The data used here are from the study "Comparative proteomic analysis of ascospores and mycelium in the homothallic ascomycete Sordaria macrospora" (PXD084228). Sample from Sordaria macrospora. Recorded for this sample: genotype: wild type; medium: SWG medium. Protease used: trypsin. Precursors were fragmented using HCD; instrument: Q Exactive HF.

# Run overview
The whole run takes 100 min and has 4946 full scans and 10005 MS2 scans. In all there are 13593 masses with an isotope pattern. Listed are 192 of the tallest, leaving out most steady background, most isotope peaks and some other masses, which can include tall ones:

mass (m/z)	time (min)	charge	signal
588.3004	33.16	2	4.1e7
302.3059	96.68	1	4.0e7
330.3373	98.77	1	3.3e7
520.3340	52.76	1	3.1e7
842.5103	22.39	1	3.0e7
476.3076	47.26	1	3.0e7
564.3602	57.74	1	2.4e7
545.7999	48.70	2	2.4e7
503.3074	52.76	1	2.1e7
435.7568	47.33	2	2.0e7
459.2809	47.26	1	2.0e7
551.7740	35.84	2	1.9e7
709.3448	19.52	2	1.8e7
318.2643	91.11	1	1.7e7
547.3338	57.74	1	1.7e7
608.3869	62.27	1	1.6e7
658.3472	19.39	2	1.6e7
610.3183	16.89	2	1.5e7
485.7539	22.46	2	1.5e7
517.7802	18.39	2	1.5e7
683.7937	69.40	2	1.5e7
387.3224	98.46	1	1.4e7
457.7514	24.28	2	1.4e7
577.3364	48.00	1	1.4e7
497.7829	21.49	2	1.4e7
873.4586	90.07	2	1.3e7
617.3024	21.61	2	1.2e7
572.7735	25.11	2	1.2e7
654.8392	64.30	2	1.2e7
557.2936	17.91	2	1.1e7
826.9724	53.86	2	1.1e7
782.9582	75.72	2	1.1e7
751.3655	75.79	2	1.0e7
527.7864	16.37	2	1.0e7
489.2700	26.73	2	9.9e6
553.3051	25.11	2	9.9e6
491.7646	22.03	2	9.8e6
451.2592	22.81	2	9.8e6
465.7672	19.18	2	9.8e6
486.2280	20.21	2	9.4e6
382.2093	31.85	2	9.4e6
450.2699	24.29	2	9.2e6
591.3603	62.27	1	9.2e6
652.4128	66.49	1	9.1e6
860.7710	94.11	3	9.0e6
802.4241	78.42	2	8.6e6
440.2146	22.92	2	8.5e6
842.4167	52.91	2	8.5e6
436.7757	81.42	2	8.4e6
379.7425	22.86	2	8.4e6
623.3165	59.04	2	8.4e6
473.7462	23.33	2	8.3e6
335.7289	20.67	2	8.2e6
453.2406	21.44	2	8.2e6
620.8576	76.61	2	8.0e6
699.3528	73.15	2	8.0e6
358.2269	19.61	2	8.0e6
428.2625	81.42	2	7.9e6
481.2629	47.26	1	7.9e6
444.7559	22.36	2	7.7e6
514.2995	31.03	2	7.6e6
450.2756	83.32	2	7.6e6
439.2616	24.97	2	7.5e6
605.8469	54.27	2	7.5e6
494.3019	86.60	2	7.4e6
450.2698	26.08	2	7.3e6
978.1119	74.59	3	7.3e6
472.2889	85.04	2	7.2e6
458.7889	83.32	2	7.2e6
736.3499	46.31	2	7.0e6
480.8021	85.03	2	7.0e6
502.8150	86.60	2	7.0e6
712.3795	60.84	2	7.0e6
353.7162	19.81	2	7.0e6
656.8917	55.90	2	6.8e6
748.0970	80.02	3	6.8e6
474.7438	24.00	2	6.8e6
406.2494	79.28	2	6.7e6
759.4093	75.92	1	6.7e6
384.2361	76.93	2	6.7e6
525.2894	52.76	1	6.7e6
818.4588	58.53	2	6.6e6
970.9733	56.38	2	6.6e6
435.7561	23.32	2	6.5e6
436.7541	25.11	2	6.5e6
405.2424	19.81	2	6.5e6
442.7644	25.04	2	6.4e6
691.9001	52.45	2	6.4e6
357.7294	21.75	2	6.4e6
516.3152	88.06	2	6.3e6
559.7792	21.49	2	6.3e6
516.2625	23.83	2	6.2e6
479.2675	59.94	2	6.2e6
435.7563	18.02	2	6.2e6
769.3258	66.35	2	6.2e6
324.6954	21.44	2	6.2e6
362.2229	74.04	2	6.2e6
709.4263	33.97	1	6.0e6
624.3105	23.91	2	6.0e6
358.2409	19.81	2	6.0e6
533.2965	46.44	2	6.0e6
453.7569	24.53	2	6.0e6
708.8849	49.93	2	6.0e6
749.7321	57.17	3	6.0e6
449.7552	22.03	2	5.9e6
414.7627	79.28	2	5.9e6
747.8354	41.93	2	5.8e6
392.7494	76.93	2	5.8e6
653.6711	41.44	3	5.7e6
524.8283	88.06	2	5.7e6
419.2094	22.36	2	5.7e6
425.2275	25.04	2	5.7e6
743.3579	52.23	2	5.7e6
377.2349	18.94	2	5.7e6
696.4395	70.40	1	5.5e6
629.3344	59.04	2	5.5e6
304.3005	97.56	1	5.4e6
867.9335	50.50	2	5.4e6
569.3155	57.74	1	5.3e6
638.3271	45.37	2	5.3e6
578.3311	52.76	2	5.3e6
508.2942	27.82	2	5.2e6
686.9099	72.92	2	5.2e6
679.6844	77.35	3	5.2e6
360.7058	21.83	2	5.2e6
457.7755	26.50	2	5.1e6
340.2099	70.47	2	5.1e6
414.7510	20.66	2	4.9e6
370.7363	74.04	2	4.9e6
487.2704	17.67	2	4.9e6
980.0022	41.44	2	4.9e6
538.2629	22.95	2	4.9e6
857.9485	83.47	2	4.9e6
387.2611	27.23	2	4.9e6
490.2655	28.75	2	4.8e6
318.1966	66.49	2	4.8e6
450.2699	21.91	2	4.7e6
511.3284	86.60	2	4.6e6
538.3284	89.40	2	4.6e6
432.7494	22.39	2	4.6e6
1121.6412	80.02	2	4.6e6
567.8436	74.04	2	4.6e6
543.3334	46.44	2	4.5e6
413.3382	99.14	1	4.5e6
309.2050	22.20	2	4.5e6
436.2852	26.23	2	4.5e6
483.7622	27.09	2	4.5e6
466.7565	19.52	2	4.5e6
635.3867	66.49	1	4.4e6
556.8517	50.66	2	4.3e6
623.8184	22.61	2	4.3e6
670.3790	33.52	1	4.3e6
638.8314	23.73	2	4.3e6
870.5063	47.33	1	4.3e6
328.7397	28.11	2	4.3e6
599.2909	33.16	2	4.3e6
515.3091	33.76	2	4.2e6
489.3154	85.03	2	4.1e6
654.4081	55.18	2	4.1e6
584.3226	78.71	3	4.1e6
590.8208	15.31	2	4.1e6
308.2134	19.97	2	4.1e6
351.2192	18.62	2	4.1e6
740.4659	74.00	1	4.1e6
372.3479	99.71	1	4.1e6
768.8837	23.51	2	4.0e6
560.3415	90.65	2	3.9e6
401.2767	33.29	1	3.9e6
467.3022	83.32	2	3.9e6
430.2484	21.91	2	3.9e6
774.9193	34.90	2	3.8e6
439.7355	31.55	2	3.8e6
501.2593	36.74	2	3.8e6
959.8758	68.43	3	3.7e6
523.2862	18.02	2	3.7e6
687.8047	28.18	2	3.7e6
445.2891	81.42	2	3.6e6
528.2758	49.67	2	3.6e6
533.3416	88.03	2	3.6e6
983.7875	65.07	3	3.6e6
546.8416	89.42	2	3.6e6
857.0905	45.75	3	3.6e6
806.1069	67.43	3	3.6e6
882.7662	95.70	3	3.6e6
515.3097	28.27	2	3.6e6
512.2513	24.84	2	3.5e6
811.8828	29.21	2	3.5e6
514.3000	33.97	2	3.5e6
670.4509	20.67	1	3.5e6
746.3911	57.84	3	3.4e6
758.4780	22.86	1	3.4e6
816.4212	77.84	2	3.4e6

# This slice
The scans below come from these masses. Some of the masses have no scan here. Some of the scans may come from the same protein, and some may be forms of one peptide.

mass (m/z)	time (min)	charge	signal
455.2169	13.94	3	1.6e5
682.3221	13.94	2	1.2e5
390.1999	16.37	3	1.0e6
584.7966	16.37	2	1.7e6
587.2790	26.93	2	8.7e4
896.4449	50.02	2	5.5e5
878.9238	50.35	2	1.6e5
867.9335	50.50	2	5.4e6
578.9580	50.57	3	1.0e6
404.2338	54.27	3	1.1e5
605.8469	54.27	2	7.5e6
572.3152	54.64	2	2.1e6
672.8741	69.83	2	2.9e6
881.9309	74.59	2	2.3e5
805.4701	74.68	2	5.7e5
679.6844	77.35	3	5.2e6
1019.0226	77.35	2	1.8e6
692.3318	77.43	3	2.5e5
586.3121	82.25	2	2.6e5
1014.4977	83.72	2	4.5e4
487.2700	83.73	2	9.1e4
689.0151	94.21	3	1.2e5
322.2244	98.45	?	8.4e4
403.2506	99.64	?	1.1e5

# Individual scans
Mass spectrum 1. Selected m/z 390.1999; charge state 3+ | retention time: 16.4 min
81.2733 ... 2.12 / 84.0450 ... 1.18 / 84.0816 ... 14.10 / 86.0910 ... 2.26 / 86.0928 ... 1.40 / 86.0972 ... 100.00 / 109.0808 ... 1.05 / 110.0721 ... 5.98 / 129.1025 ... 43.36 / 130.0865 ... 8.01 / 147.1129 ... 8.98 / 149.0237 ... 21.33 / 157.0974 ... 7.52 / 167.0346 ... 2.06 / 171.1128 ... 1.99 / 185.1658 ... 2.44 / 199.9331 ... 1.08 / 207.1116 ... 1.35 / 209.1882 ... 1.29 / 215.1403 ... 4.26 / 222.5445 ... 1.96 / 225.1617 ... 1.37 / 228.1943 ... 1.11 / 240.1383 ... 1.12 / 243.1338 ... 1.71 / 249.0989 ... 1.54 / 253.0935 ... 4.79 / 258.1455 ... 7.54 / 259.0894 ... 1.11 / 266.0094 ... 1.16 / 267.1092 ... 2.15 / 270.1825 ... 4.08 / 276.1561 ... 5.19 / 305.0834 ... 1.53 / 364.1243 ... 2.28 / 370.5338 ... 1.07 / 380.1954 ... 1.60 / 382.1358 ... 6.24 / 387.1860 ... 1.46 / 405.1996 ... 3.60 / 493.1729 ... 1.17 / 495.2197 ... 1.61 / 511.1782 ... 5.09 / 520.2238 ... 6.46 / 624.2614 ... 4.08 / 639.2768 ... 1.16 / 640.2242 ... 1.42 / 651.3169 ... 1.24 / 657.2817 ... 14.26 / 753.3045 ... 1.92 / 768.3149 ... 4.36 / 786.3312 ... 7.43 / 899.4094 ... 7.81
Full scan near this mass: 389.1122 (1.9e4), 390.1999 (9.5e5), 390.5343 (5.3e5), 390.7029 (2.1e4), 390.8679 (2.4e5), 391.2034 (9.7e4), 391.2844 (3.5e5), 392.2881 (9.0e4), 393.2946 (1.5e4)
Candidates: {"IGVLEHDEEK": "very strong"}
Source protein: 40S ribosomal protein S19 (SMACR_02105, A0A8S8ZGC6)
Annotated peaks: 86.0972 [imm. L/I]; 129.1025 [y1-H2O+]; 657.2817 [y5+]; 84.0816 [imm. K-NH3]; 147.1129 [y1+]; 130.0865 [y1-NH3+]; 899.4094 [y7+]; 258.1455 [y2-H2O+]; 157.0974 [internal GV]; 786.3312 [y6+]; 520.2238 [y4+]; 382.1358 [internal EHD]; 110.0721 [imm. H]; 276.1561 [y2+]; 511.1782 [internal EHDE]; 253.0935 [internal HD]; 768.3149 [y6-H2O+]; 215.1403 [internal LE-CO]; 270.1825 [b3+]; 405.1996 [y3+]; 364.1243 [internal EHD-H2O]; 267.1092 [internal EH]; 171.1128 [b2+]; 243.1338 [internal LE]; 495.2197 [internal LEHD]; 380.1954 [internal LEH]; 249.0989 [internal EH-H2O]; 387.1860 [y3-H2O+]; 84.0450 [imm. E-H2O]; 639.2768 [y5-H2O+]

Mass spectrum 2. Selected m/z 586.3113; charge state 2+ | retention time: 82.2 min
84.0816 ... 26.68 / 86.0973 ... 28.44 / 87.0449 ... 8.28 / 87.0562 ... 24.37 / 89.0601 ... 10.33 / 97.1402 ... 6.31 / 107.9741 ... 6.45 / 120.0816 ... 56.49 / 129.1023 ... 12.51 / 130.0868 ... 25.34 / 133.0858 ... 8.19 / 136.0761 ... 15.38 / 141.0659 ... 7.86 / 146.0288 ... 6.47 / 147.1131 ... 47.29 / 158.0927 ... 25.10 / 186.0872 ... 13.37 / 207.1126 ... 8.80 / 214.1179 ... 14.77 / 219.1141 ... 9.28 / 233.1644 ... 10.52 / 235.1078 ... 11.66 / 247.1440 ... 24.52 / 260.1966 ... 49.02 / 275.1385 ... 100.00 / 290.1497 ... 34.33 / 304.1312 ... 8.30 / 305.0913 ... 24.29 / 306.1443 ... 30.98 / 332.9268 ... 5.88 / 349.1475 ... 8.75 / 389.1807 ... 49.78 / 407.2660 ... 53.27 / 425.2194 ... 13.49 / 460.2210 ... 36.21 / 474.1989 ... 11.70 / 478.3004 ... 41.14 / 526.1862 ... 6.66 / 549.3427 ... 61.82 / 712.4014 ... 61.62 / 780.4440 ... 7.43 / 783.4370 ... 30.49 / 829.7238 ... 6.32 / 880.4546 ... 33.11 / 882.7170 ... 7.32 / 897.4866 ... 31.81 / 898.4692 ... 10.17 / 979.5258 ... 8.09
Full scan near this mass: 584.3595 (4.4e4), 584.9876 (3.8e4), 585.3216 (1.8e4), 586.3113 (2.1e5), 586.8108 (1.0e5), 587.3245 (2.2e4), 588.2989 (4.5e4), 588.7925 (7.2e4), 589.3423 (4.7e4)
Candidates: {"(fo)-FVNAYAAFLK": "strong"}
Source protein: 40S ribosomal protein S19 (SMACR_02105, A0A8S8ZGC6)
Annotated peaks: 275.1385 [b2+]; 549.3427 [y5+]; 712.4014 [y6+]; 120.0816 [imm. F]; 407.2660 [y3+]; 389.1807 [b3+]; 260.1966 [y2+]; 147.1131 [y1+]; 478.3004 [y4+]; 460.2210 [b4+]; 290.1497 [internal AAF]; 880.4546 [y8-NH3+]; 897.4866 [y8+]; 306.1443 [internal AYA]; 783.4370 [y7+]; 86.0973 [imm. L/I]; 84.0816 [imm. K-NH3]; 130.0868 [y1-NH3+]; 158.0927 [internal NA-CO]; 247.1440 [a2+]; 87.0562 [imm. N]; 136.0761 [imm. Y]; 214.1179 [internal VN]; 186.0872 [internal NA]; 129.1023 [y1-H2O+]; 235.1078 [internal AY]; 219.1141 [internal AF]; 207.1126 [internal AY-CO]; 349.1475 [internal NAY]; 979.5258 [y9-NH3+]

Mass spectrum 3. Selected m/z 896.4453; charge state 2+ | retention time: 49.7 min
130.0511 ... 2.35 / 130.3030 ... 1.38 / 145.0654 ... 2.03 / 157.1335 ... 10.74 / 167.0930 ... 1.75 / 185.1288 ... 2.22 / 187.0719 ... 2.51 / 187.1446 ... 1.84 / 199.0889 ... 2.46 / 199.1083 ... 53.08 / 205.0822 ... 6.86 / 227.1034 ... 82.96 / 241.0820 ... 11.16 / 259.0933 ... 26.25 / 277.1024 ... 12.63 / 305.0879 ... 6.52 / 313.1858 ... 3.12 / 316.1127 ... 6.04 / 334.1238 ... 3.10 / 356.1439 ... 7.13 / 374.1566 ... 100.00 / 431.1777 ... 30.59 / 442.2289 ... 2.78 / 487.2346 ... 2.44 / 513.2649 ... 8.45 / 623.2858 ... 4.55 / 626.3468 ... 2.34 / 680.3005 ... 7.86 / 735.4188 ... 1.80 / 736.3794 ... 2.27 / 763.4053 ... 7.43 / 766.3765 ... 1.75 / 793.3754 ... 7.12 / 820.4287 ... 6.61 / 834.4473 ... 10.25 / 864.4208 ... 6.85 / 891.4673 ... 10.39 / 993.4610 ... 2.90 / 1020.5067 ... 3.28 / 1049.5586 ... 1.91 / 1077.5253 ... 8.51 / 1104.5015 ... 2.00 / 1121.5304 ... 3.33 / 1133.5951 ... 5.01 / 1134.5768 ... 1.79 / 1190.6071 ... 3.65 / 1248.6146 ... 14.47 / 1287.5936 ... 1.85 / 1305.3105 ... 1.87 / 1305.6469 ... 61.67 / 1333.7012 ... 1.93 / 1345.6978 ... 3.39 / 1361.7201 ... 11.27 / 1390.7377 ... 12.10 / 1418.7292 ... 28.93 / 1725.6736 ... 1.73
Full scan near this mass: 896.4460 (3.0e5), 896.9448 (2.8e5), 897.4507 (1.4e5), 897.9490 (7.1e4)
Candidates: {"AIQEAIHAGEID(cam)IPEE": "weak", "AIQEAIHAGE(cam)IDIPEE": "very weak"}
These differ only in where the modification sits.
Source protein: 60S ribosomal protein L12 (SMACR_04007, A0A8S8ZKE5), if the peptide is right
Annotated peaks for the leading candidate: 374.1566 [y3+]; 227.1034 [internal PE]; 1305.6469 [b12+]; 199.1083 [internal PE-CO]; 1418.7292 [b13+]; 259.0933 [y2-H2O+]; 277.1024 [y2+]; 1390.7377 [a13+]; 157.1335 [a2+]; 891.4673 [b9+]; 834.4473 [b8+]; 513.2649 [b5+]; 763.4053 [b7+]; 356.1439 [y3-H2O+]; 1133.5951 [b11+]; 1020.5067 [b10+]; 313.1858 [b3+]; 442.2289 [b4+]; 187.0719 [internal GE]; 487.2346 [y4+]; 130.0511 [y1-H2O+]; 626.3468 [b6+]; 185.1288 [b2+]; 735.4188 [a7+]

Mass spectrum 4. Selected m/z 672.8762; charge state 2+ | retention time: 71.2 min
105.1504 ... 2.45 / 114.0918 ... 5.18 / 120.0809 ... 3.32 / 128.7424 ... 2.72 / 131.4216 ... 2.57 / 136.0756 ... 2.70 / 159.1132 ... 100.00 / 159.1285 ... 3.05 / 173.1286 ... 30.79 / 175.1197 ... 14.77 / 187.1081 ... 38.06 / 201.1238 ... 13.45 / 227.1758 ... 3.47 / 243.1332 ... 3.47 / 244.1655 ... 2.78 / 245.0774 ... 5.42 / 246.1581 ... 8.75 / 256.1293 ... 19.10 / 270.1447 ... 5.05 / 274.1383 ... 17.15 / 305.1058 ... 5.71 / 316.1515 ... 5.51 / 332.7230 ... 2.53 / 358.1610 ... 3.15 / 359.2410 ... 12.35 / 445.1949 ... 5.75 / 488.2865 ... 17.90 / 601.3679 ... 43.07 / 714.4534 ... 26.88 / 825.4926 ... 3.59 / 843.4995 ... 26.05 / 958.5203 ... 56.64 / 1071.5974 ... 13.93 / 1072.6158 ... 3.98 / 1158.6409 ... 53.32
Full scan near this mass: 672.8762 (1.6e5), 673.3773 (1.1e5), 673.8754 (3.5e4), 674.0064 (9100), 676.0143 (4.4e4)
Candidates: {"SVSLDEIIEIAR": "very strong"}
Source protein: 60S ribosomal protein L12 (SMACR_04007, A0A8S8ZKE5)
Annotated peaks: 159.1132 [a2+]; 958.5203 [y8+]; 1158.6409 [y10+]; 601.3679 [y5+]; 187.1081 [b2+]; 173.1286 [internal SL-CO]; 714.4534 [y6+]; 843.4995 [y7+]; 256.1293 [b3-H2O+]; 488.2865 [y4+]; 274.1383 [b3+]; 175.1197 [y1+]; 1071.5974 [y9+]; 201.1238 [internal SL]; 359.2410 [y3+]; 246.1581 [y2+]; 445.1949 [internal SLDE]; 316.1515 [internal SLD]; 245.0774 [internal DE]; 825.4926 [y7-H2O+]; 243.1332 [internal EI]; 227.1758 [internal II]; 358.1610 [internal LDE]

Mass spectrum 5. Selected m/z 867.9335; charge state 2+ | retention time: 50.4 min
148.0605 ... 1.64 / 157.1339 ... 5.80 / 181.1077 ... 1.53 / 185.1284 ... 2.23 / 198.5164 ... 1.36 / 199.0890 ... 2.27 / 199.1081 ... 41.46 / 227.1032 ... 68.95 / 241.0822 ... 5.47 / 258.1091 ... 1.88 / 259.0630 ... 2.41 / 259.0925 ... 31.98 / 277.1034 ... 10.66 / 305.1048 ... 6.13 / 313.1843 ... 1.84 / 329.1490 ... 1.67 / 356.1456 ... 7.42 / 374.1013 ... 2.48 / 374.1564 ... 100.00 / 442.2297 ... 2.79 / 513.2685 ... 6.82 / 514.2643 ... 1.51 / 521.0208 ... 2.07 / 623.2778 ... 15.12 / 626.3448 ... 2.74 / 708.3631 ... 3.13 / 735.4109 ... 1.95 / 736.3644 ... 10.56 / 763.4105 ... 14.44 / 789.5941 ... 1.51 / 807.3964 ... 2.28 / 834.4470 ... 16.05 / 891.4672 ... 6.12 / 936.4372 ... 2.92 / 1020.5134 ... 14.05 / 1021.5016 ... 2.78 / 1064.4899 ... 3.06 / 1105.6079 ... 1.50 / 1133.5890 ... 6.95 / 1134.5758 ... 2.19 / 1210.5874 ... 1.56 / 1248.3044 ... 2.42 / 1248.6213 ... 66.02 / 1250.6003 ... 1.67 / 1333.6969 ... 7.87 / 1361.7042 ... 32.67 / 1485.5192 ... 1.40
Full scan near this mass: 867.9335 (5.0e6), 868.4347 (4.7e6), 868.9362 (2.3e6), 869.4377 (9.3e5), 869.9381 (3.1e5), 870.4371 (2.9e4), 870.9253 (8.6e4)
Candidates: {"AIQEAIHAGEIDIPEE": "very strong"}
Source protein: 60S ribosomal protein L12 (SMACR_04007, A0A8S8ZKE5)
Annotated peaks: 374.1564 [y3+]; 227.1032 [internal PE]; 1248.6213 [b12+]; 199.1081 [internal PE-CO]; 1361.7042 [b13+]; 259.0925 [y2-H2O+]; 834.4470 [b8+]; 763.4105 [b7+]; 1020.5134 [b10+]; 277.1034 [y2+]; 356.1456 [y3-H2O+]; 1133.5890 [b11+]; 513.2685 [b5+]; 891.4672 [b9+]; 157.1339 [a2+]; 442.2297 [b4+]; 626.3448 [b6+]; 185.1284 [b2+]; 735.4109 [a7+]; 258.1091 [internal QE]; 313.1843 [b3+]; 148.0605 [y1+]

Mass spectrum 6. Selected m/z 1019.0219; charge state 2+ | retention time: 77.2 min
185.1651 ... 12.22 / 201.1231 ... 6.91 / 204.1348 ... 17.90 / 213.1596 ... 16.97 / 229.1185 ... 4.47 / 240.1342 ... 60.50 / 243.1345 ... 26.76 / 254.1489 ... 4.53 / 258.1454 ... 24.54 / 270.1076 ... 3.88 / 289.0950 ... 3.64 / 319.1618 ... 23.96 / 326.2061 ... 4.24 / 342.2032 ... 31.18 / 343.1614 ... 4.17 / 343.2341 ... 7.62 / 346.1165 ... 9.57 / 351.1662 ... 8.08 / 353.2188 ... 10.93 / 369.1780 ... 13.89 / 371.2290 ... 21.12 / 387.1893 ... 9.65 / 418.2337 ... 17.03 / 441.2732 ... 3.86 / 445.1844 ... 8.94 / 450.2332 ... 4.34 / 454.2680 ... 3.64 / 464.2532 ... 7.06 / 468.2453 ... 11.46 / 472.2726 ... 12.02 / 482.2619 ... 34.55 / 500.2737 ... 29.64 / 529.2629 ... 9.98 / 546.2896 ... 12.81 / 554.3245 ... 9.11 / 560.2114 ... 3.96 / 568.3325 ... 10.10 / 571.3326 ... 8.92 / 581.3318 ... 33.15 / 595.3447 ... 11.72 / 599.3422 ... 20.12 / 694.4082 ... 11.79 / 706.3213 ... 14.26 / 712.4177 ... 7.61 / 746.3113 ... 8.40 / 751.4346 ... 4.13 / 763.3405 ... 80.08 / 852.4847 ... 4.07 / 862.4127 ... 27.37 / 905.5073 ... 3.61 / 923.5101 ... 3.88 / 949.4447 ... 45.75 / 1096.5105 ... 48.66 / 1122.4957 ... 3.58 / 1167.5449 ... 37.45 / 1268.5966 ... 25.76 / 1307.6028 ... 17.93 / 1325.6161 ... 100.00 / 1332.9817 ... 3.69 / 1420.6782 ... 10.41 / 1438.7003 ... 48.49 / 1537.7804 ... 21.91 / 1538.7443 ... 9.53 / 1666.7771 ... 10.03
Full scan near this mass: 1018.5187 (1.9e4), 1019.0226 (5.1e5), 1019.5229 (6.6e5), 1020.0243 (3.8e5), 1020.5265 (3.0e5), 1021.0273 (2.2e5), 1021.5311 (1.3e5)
Candidates: {"GTVLEVLGTAFSVGC(cam)QVDGK": "very strong"}
Source protein: 60S ribosomal protein L12 (SMACR_04007, A0A8S8ZKE5)
Annotated peaks: 1325.6161 [y13+]; 763.3405 [y7+]; 240.1342 [b3-H2O+]; 1096.5105 [y10+]; 1438.7003 [y14+]; 949.4447 [y9+]; 1167.5449 [y11+]; 482.2619 [b5-H2O+]; 581.3318 [b6-H2O+]; 342.2032 [internal VLE]; 500.2737 [b5+]; 862.4127 [y8+]; 243.1345 [internal LE]; 1268.5966 [y12+]; 258.1454 [b3+]; 319.1618 [y3+]; 1537.7804 [y15+]; 371.2290 [b4+]; 599.3422 [b6+]; 1307.6028 [y13-H2O+]; 204.1348 [y2+]; 418.2337 [y4+]; 213.1596 [internal VL]; 706.3213 [y6+]; 546.2896 [y5+]; 185.1651 [internal VL-CO]; 694.4082 [b7-H2O+]; 353.2188 [b4-H2O+]; 1420.6782 [y14-H2O+]; 529.2629 [y5-NH3+]; 346.1165 [internal GC(cam)Q]; 445.1844 [internal VGC(cam)Q]; 746.3113 [y7-NH3+]; 343.2341 [a4+]; 712.4177 [b7+]; 201.1231 [internal TV]; 229.1185 [internal EV]; 343.1614 [internal QVD]; 751.4346 [b8-H2O+]; 852.4847 [b9-H2O+]; 441.2732 [internal VLEV]; 289.0950 [internal C(cam)Q]

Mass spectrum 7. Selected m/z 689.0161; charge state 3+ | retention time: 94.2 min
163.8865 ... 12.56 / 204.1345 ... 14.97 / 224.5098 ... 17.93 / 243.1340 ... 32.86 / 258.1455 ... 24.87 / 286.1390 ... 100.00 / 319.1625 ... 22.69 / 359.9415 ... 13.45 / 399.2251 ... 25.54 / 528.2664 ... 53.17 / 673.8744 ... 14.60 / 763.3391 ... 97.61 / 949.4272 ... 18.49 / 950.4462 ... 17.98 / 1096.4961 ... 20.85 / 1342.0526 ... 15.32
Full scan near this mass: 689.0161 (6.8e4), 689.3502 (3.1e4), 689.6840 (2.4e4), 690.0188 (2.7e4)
Candidates: {"(fo)-GTVLEVLGTAFSVGC(cam)QVDGK": "weak"}
Source protein: 60S ribosomal protein L12 (SMACR_04007, A0A8S8ZKE5), if the peptide is right
Annotated peaks: 286.1390 [b3+]; 763.3391 [y7+]; 528.2664 [b5+]; 243.1340 [internal LE]; 399.2251 [b4+]; 258.1455 [a3+]; 319.1625 [y3+]; 1096.4961 [y10+]; 949.4272 [y9+]; 204.1345 [y2+]

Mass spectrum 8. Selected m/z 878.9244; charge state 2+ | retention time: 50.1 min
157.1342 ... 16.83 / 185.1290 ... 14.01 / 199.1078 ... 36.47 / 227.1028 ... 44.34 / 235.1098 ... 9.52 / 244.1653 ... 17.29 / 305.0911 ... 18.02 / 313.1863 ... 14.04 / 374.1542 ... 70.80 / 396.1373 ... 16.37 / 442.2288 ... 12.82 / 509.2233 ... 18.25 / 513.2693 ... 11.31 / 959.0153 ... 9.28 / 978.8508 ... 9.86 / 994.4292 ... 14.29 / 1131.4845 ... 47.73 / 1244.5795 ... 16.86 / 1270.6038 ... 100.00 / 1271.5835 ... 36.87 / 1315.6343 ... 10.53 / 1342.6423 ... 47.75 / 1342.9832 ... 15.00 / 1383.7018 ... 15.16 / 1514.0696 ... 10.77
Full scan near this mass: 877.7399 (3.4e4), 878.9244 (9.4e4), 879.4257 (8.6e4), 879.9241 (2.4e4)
Compared with scan 5, the neutral mass is about 21.98 Da heavier. The peaks in common include scan 5's b2+, b3+, b4+, b5+ and y3+. Moved by the same mass: scan 5's b12+ to 1270.6038, b13+ to 1383.7018.
Candidates: {"AIQEAIHAGEIDIPEE + a sodium ion in place of a proton (+21.982 Da) (site open)": "strong"}
Source protein: 60S ribosomal protein L12 (SMACR_04007, A0A8S8ZKE5)
Annotated peaks: 1270.6038 [b12+]; 374.1542 [y3+]; 1131.4845 [y10+]; 227.1028 [internal PE]; 199.1078 [internal PE-CO]; 1244.5795 [y11+]; 157.1342 [a2+]; 1383.7018 [b13+]; 994.4292 [y9+]; 313.1863 [b3+]; 185.1290 [b2+]; 442.2288 [b4+]; 513.2693 [b5+]; 1315.6343 [y12+]

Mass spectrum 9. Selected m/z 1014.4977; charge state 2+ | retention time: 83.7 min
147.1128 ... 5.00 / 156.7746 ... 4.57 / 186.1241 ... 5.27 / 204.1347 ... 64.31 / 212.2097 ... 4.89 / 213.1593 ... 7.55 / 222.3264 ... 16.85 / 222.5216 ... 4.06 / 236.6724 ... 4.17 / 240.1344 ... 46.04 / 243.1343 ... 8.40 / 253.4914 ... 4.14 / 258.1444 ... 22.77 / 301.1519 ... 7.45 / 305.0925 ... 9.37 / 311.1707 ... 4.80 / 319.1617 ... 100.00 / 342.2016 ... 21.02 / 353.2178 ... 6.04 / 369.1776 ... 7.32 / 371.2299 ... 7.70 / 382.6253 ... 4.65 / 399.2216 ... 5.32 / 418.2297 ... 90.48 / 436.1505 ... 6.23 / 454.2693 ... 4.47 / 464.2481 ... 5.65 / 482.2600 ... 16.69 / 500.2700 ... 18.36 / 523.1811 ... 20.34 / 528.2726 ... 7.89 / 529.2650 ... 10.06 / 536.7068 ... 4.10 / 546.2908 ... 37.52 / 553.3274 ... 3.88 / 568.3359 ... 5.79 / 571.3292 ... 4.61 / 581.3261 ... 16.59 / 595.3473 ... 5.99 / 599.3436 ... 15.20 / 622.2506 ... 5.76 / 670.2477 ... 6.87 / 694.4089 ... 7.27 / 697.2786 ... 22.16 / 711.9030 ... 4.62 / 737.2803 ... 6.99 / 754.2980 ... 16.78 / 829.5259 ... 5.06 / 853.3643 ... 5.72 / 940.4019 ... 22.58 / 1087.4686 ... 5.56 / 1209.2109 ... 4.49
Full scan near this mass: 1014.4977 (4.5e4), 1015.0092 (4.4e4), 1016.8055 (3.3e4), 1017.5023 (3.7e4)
Relative to scan 6, this peptide measures about 9.05 Da lighter. Shared peaks include scan 6's b3+, b4+, b5+, b6+, y2+, y3+, y4+ and y5+. Shifted by that mass: that scan's y6+ to 697.2786, y7+ to 754.2980, y8+ to 853.3643, y9+ to 940.4019, y10+ to 1087.4686.
Candidates: {"GTVLEVLGTAFSVGC(triox)QVDGK": "strong"}
Source protein: 60S ribosomal protein L12 (SMACR_04007, A0A8S8ZKE5)
Annotated peaks: 319.1617 [y3+]; 418.2297 [y4+]; 204.1347 [y2+]; 240.1344 [b3-H2O+]; 546.2908 [y5+]; 258.1444 [b3+]; 940.4019 [y9+]; 697.2786 [y6+]; 342.2016 [internal VLE]; 500.2700 [b5+]; 754.2980 [y7+]; 482.2600 [b5-H2O+]; 581.3261 [b6-H2O+]; 599.3436 [b6+]; 529.2650 [y5-NH3+]; 243.1343 [internal LE]; 528.2726 [y5-H2O+]; 371.2299 [b4+]; 213.1593 [internal VL]; 301.1519 [y3-H2O+]; 694.4089 [b7-H2O+]; 737.2803 [y7-NH3+]; 436.1505 [internal VGC(triox)Q]; 353.2178 [b4-H2O+]; 853.3643 [y8+]; 1087.4686 [y10+]; 399.2216 [internal EVLG]; 186.1241 [y2-H2O+]; 147.1128 [y1+]

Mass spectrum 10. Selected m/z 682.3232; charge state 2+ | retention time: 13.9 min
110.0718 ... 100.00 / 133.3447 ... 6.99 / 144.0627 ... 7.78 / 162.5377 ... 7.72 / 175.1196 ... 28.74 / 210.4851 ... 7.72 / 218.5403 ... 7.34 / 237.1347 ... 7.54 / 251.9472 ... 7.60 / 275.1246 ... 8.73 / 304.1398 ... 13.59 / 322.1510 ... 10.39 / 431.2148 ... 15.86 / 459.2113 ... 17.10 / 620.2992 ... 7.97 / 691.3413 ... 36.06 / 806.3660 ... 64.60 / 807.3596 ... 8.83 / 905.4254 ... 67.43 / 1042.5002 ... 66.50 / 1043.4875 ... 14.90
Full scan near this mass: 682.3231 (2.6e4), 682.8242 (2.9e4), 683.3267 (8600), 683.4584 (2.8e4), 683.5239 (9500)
Candidates: {"PSHHVDASGSVDR": "very strong"}
Source protein: 40S ribosomal protein S19 (SMACR_02105, A0A8S8ZGC6)
Annotated peaks: 110.0718 [imm. H]; 905.4254 [y9+]; 1042.5002 [y10+]; 806.3660 [y8+]; 691.3413 [y7+]; 175.1196 [y1+]; 459.2113 [b4+]; 431.2148 [a4+]; 304.1398 [b3-H2O+]; 322.1510 [b3+]; 275.1246 [internal HH]; 620.2992 [y6+]; 237.1347 [internal HV]

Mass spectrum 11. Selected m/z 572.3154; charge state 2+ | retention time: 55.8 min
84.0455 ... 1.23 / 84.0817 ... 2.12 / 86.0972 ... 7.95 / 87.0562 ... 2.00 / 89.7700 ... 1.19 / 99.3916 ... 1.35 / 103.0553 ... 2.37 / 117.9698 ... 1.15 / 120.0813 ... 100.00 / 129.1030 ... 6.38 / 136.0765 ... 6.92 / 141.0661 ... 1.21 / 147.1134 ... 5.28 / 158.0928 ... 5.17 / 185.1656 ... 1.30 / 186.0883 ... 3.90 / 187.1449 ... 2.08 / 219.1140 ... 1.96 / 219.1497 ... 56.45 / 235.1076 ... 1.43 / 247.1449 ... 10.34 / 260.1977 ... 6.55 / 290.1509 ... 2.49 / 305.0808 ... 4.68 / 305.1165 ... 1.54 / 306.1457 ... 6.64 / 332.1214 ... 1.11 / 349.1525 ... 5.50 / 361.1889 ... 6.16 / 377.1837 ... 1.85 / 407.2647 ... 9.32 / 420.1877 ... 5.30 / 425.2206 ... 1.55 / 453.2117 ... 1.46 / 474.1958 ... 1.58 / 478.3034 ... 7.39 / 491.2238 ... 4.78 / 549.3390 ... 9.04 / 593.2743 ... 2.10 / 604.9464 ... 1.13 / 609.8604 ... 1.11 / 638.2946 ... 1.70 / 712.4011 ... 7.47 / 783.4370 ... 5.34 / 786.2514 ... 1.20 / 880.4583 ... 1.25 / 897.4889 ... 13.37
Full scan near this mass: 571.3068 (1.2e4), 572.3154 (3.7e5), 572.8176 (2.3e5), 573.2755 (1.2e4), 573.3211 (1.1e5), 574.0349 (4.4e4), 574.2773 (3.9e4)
Against scan 2, the neutral mass is about 27.99 Da lighter. Shared peaks include that scan's y1+, y2+, y3+, y4+, y5+, y6+, y7+ and y8+. Moved by the same mass: scan 2's b2+ to 247.1449, b3+ to 361.1889.
Candidates: {"FVNAYAAFLK": "very strong"}
Source protein: 40S ribosomal protein S19 (SMACR_02105, A0A8S8ZGC6)
Annotated peaks: 120.0813 [imm. F]; 219.1497 [a2+]; 897.4889 [y8+]; 247.1449 [b2+]; 407.2647 [y3+]; 549.3390 [y5+]; 86.0972 [imm. L/I]; 712.4011 [y6+]; 478.3034 [y4+]; 136.0765 [imm. Y]; 306.1457 [internal AYA]; 260.1977 [y2+]; 129.1030 [y1-H2O+]; 361.1889 [b3+]; 349.1525 [internal NAY]; 783.4370 [y7+]; 420.1877 [internal NAYA]; 147.1134 [y1+]; 158.0928 [internal NA-CO]; 186.0883 [internal NA]; 290.1509 [internal AAF]; 84.0817 [imm. K-NH3]; 87.0562 [imm. N]; 219.1140 [internal AF]; 377.1837 [internal AYAA]; 453.2117 [internal YAAF]; 235.1076 [internal AY]; 880.4583 [y8-NH3+]

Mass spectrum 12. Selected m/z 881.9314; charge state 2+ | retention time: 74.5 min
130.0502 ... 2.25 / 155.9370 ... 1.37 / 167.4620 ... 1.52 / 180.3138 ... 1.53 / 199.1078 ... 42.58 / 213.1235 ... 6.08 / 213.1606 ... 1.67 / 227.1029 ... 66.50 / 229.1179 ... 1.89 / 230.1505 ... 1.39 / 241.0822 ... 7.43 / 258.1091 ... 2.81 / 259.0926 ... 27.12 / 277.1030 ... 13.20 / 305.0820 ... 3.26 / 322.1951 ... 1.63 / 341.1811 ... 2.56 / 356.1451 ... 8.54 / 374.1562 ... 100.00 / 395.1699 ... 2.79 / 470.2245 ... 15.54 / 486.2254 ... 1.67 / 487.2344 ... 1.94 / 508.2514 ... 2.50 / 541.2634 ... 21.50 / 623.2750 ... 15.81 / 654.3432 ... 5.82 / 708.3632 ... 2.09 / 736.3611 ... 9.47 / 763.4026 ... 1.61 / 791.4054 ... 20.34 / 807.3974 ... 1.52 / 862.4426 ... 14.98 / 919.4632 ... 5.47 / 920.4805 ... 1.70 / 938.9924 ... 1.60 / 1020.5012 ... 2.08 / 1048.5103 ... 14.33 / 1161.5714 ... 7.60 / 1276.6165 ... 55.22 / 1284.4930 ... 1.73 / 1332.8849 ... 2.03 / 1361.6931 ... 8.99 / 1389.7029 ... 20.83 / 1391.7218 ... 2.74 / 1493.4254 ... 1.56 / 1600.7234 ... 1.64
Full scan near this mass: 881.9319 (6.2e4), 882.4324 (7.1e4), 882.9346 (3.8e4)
Against scan 5, the neutral mass is about 28.00 Da heavier. Shared peaks include scan 5's y2+ and y3+. Shifted by that mass: that scan's b2+ to 213.1235, b3+ to 341.1811, b4+ to 470.2245, b5+ to 541.2634, b6+ to 654.3432.
Candidates: {"(fo)-AIQEAIHAGEIDIPEE": "strong"}
Source protein: 60S ribosomal protein L12 (SMACR_04007, A0A8S8ZKE5)
Annotated peaks: 374.1562 [y3+]; 227.1029 [internal PE]; 1276.6165 [b12+]; 199.1078 [internal PE-CO]; 259.0926 [y2-H2O+]; 541.2634 [b5+]; 1389.7029 [b13+]; 791.4054 [b7+]; 470.2245 [b4+]; 862.4426 [b8+]; 1048.5103 [b10+]; 277.1030 [y2+]; 356.1451 [y3-H2O+]; 213.1235 [b2+]; 654.3432 [b6+]; 919.4632 [b9+]; 258.1091 [internal QE]; 395.1699 [internal HAGE]; 341.1811 [b3+]; 130.0502 [y1-H2O+]; 229.1179 [internal ID]

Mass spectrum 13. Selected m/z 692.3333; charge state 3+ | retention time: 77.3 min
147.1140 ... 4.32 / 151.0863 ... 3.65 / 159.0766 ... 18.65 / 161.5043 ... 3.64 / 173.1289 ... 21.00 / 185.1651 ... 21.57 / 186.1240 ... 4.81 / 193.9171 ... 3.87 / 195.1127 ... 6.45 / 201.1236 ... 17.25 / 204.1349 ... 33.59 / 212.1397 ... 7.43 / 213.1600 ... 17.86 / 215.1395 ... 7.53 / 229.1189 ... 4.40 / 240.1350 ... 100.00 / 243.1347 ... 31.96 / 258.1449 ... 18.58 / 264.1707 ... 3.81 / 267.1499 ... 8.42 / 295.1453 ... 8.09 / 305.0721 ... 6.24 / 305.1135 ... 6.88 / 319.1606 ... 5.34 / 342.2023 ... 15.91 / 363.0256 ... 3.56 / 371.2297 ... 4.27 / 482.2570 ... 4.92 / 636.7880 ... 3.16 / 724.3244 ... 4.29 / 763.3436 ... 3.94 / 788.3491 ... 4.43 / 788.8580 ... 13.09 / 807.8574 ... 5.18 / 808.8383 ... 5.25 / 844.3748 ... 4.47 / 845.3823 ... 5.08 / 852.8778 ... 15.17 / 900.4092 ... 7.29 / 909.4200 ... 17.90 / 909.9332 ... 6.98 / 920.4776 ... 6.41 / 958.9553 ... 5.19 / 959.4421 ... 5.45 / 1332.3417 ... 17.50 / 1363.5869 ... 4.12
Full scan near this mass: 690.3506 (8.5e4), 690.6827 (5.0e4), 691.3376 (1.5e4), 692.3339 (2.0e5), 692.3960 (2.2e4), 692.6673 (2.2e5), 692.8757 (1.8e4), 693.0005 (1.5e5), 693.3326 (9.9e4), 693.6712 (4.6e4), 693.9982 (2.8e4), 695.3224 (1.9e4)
Candidates: unidentified

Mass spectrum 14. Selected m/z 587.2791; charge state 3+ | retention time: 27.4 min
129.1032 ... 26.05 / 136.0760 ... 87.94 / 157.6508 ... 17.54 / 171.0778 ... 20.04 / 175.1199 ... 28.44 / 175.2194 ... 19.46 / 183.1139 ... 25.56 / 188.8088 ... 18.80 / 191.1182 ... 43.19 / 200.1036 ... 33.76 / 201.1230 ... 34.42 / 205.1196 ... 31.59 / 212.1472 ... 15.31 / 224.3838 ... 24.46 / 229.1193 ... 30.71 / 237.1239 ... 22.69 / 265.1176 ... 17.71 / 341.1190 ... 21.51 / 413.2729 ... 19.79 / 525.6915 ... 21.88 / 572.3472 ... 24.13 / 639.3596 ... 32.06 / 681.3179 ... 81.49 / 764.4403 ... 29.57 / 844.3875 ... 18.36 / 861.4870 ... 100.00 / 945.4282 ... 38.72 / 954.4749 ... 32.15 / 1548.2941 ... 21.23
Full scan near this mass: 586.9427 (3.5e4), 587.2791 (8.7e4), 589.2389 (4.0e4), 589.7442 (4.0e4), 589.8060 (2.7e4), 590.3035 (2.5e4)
Candidates: unassigned

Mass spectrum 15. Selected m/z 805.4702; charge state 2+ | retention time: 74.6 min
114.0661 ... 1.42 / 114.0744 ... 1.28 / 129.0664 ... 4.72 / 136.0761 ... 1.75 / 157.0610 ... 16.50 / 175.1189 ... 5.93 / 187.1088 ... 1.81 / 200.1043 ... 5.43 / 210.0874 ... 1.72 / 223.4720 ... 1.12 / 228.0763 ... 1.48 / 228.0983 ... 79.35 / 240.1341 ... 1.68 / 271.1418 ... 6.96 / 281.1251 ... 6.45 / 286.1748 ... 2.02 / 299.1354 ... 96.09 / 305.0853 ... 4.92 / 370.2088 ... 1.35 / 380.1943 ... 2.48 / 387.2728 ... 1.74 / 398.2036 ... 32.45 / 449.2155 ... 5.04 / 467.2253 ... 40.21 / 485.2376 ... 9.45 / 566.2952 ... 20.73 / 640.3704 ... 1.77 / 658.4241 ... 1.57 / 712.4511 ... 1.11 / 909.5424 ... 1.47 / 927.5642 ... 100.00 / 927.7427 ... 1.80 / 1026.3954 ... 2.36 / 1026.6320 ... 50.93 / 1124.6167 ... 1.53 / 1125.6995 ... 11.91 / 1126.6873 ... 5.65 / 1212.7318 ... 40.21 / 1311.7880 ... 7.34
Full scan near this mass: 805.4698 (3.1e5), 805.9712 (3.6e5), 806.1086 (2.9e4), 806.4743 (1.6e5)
Candidates: {"(fo)-QAAVSVVPTASALVIR": "strong"}
Source protein: 60S ribosomal protein L12 (SMACR_04007, A0A8S8ZKE5)
Annotated peaks: 927.5642 [y9+]; 299.1354 [b3+]; 228.0983 [b2+]; 1026.6320 [y10+]; 467.2253 [b5-H2O+]; 1212.7318 [y12+]; 398.2036 [b4+]; 566.2952 [b6-H2O+]; 157.0610 [b1+]; 1125.6995 [y11+]; 485.2376 [b5+]; 271.1418 [a3+]; 281.1251 [b3-H2O+]; 175.1189 [y1+]; 200.1043 [a2+]; 129.0664 [a1+]; 380.1943 [b4-H2O+]; 286.1748 [internal VSV]; 187.1088 [internal VS]; 387.2728 [y3+]; 210.0874 [b2-H2O+]; 658.4241 [y6+]; 370.2088 [a4+]

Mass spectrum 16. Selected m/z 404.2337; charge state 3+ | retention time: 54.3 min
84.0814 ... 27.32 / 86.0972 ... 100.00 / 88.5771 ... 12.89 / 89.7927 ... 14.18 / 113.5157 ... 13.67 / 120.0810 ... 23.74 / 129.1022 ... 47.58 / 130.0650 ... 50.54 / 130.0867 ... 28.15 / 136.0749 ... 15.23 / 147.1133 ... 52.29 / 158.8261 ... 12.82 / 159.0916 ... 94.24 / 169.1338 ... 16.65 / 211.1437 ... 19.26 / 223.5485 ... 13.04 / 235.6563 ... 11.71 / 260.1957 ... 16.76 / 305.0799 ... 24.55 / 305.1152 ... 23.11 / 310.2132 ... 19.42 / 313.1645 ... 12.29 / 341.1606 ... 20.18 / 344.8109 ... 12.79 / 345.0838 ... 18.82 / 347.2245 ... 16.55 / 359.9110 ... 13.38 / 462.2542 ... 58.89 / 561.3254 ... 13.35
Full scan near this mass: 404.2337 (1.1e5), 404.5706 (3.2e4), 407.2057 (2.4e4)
Candidates: {"LPVPGWVDTVK": "very strong"}
Source protein: 40S ribosomal protein S19 (SMACR_02105, A0A8S8ZGC6)
Annotated peaks: 86.0972 [imm. L/I]; 159.0916 [imm. W]; 462.2542 [y4+]; 147.1133 [y1+]; 129.1022 [y1-H2O+]; 130.0867 [y1-NH3+]; 84.0814 [imm. K-NH3]; 341.1606 [internal PGW]; 310.2132 [b3+]; 211.1437 [b2+]; 347.2245 [y3+]; 561.3254 [y5+]

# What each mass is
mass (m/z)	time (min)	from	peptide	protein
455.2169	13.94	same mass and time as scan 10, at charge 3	PSHHVDASGSVDR	40S ribosomal protein S19 (A0A8S8ZGC6)
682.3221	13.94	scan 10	PSHHVDASGSVDR	40S ribosomal protein S19 (A0A8S8ZGC6)
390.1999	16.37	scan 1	IGVLEHDEEK	40S ribosomal protein S19 (A0A8S8ZGC6)
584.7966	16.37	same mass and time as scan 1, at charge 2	IGVLEHDEEK	40S ribosomal protein S19 (A0A8S8ZGC6)
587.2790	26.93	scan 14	unlabelled	-
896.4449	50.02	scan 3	AIQEAIHAGEID(cam)IPEE (uncertain)	60S ribosomal protein L12 (A0A8S8ZKE5), if the peptide is right
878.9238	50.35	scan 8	AIQEAIHAGEIDIPEE, carrying a sodium ion in place of a proton (+21.982 Da) at an undetermined site	60S ribosomal protein L12 (A0A8S8ZKE5)
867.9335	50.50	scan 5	AIQEAIHAGEIDIPEE	60S ribosomal protein L12 (A0A8S8ZKE5)
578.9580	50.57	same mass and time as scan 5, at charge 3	AIQEAIHAGEIDIPEE	60S ribosomal protein L12 (A0A8S8ZKE5)
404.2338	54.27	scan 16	LPVPGWVDTVK	40S ribosomal protein S19 (A0A8S8ZGC6)
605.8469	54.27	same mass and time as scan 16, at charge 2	LPVPGWVDTVK	40S ribosomal protein S19 (A0A8S8ZGC6)
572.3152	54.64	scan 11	FVNAYAAFLK	40S ribosomal protein S19 (A0A8S8ZGC6)
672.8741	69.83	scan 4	SVSLDEIIEIAR	60S ribosomal protein L12 (A0A8S8ZKE5)
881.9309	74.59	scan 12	(fo)-AIQEAIHAGEIDIPEE	60S ribosomal protein L12 (A0A8S8ZKE5)
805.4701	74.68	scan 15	(fo)-QAAVSVVPTASALVIR	60S ribosomal protein L12 (A0A8S8ZKE5)
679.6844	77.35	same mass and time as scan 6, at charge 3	GTVLEVLGTAFSVGC(cam)QVDGK	60S ribosomal protein L12 (A0A8S8ZKE5)
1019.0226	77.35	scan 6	GTVLEVLGTAFSVGC(cam)QVDGK	60S ribosomal protein L12 (A0A8S8ZKE5)
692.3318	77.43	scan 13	unlabelled	-
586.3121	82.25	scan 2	(fo)-FVNAYAAFLK	40S ribosomal protein S19 (A0A8S8ZGC6)
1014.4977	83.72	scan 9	GTVLEVLGTAFSVGC(triox)QVDGK	60S ribosomal protein L12 (A0A8S8ZKE5)
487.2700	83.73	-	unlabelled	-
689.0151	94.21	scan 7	(fo)-GTVLEVLGTAFSVGC(cam)QVDGK (only a guess)	60S ribosomal protein L12 (A0A8S8ZKE5), if the peptide is right
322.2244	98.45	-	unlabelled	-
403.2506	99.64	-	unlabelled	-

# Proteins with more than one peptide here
- Scans 1, 2, 10, 11 and 16: 4 peptides of 40S ribosomal protein S19 (SMACR_02105, A0A8S8ZGC6). These scans cover residues 15-24, 29-39, 90-102 and 111-120 of its 150 residues.
- Scans 4, 5, 6, 8, 9, 12 and 15: 4 peptides of 60S ribosomal protein L12 (SMACR_04007, A0A8S8ZKE5). These scans cover residues 68-83, 103-114, 127-146 and 150-165 of its 165 residues. Scans 3 and 7 may belong here too.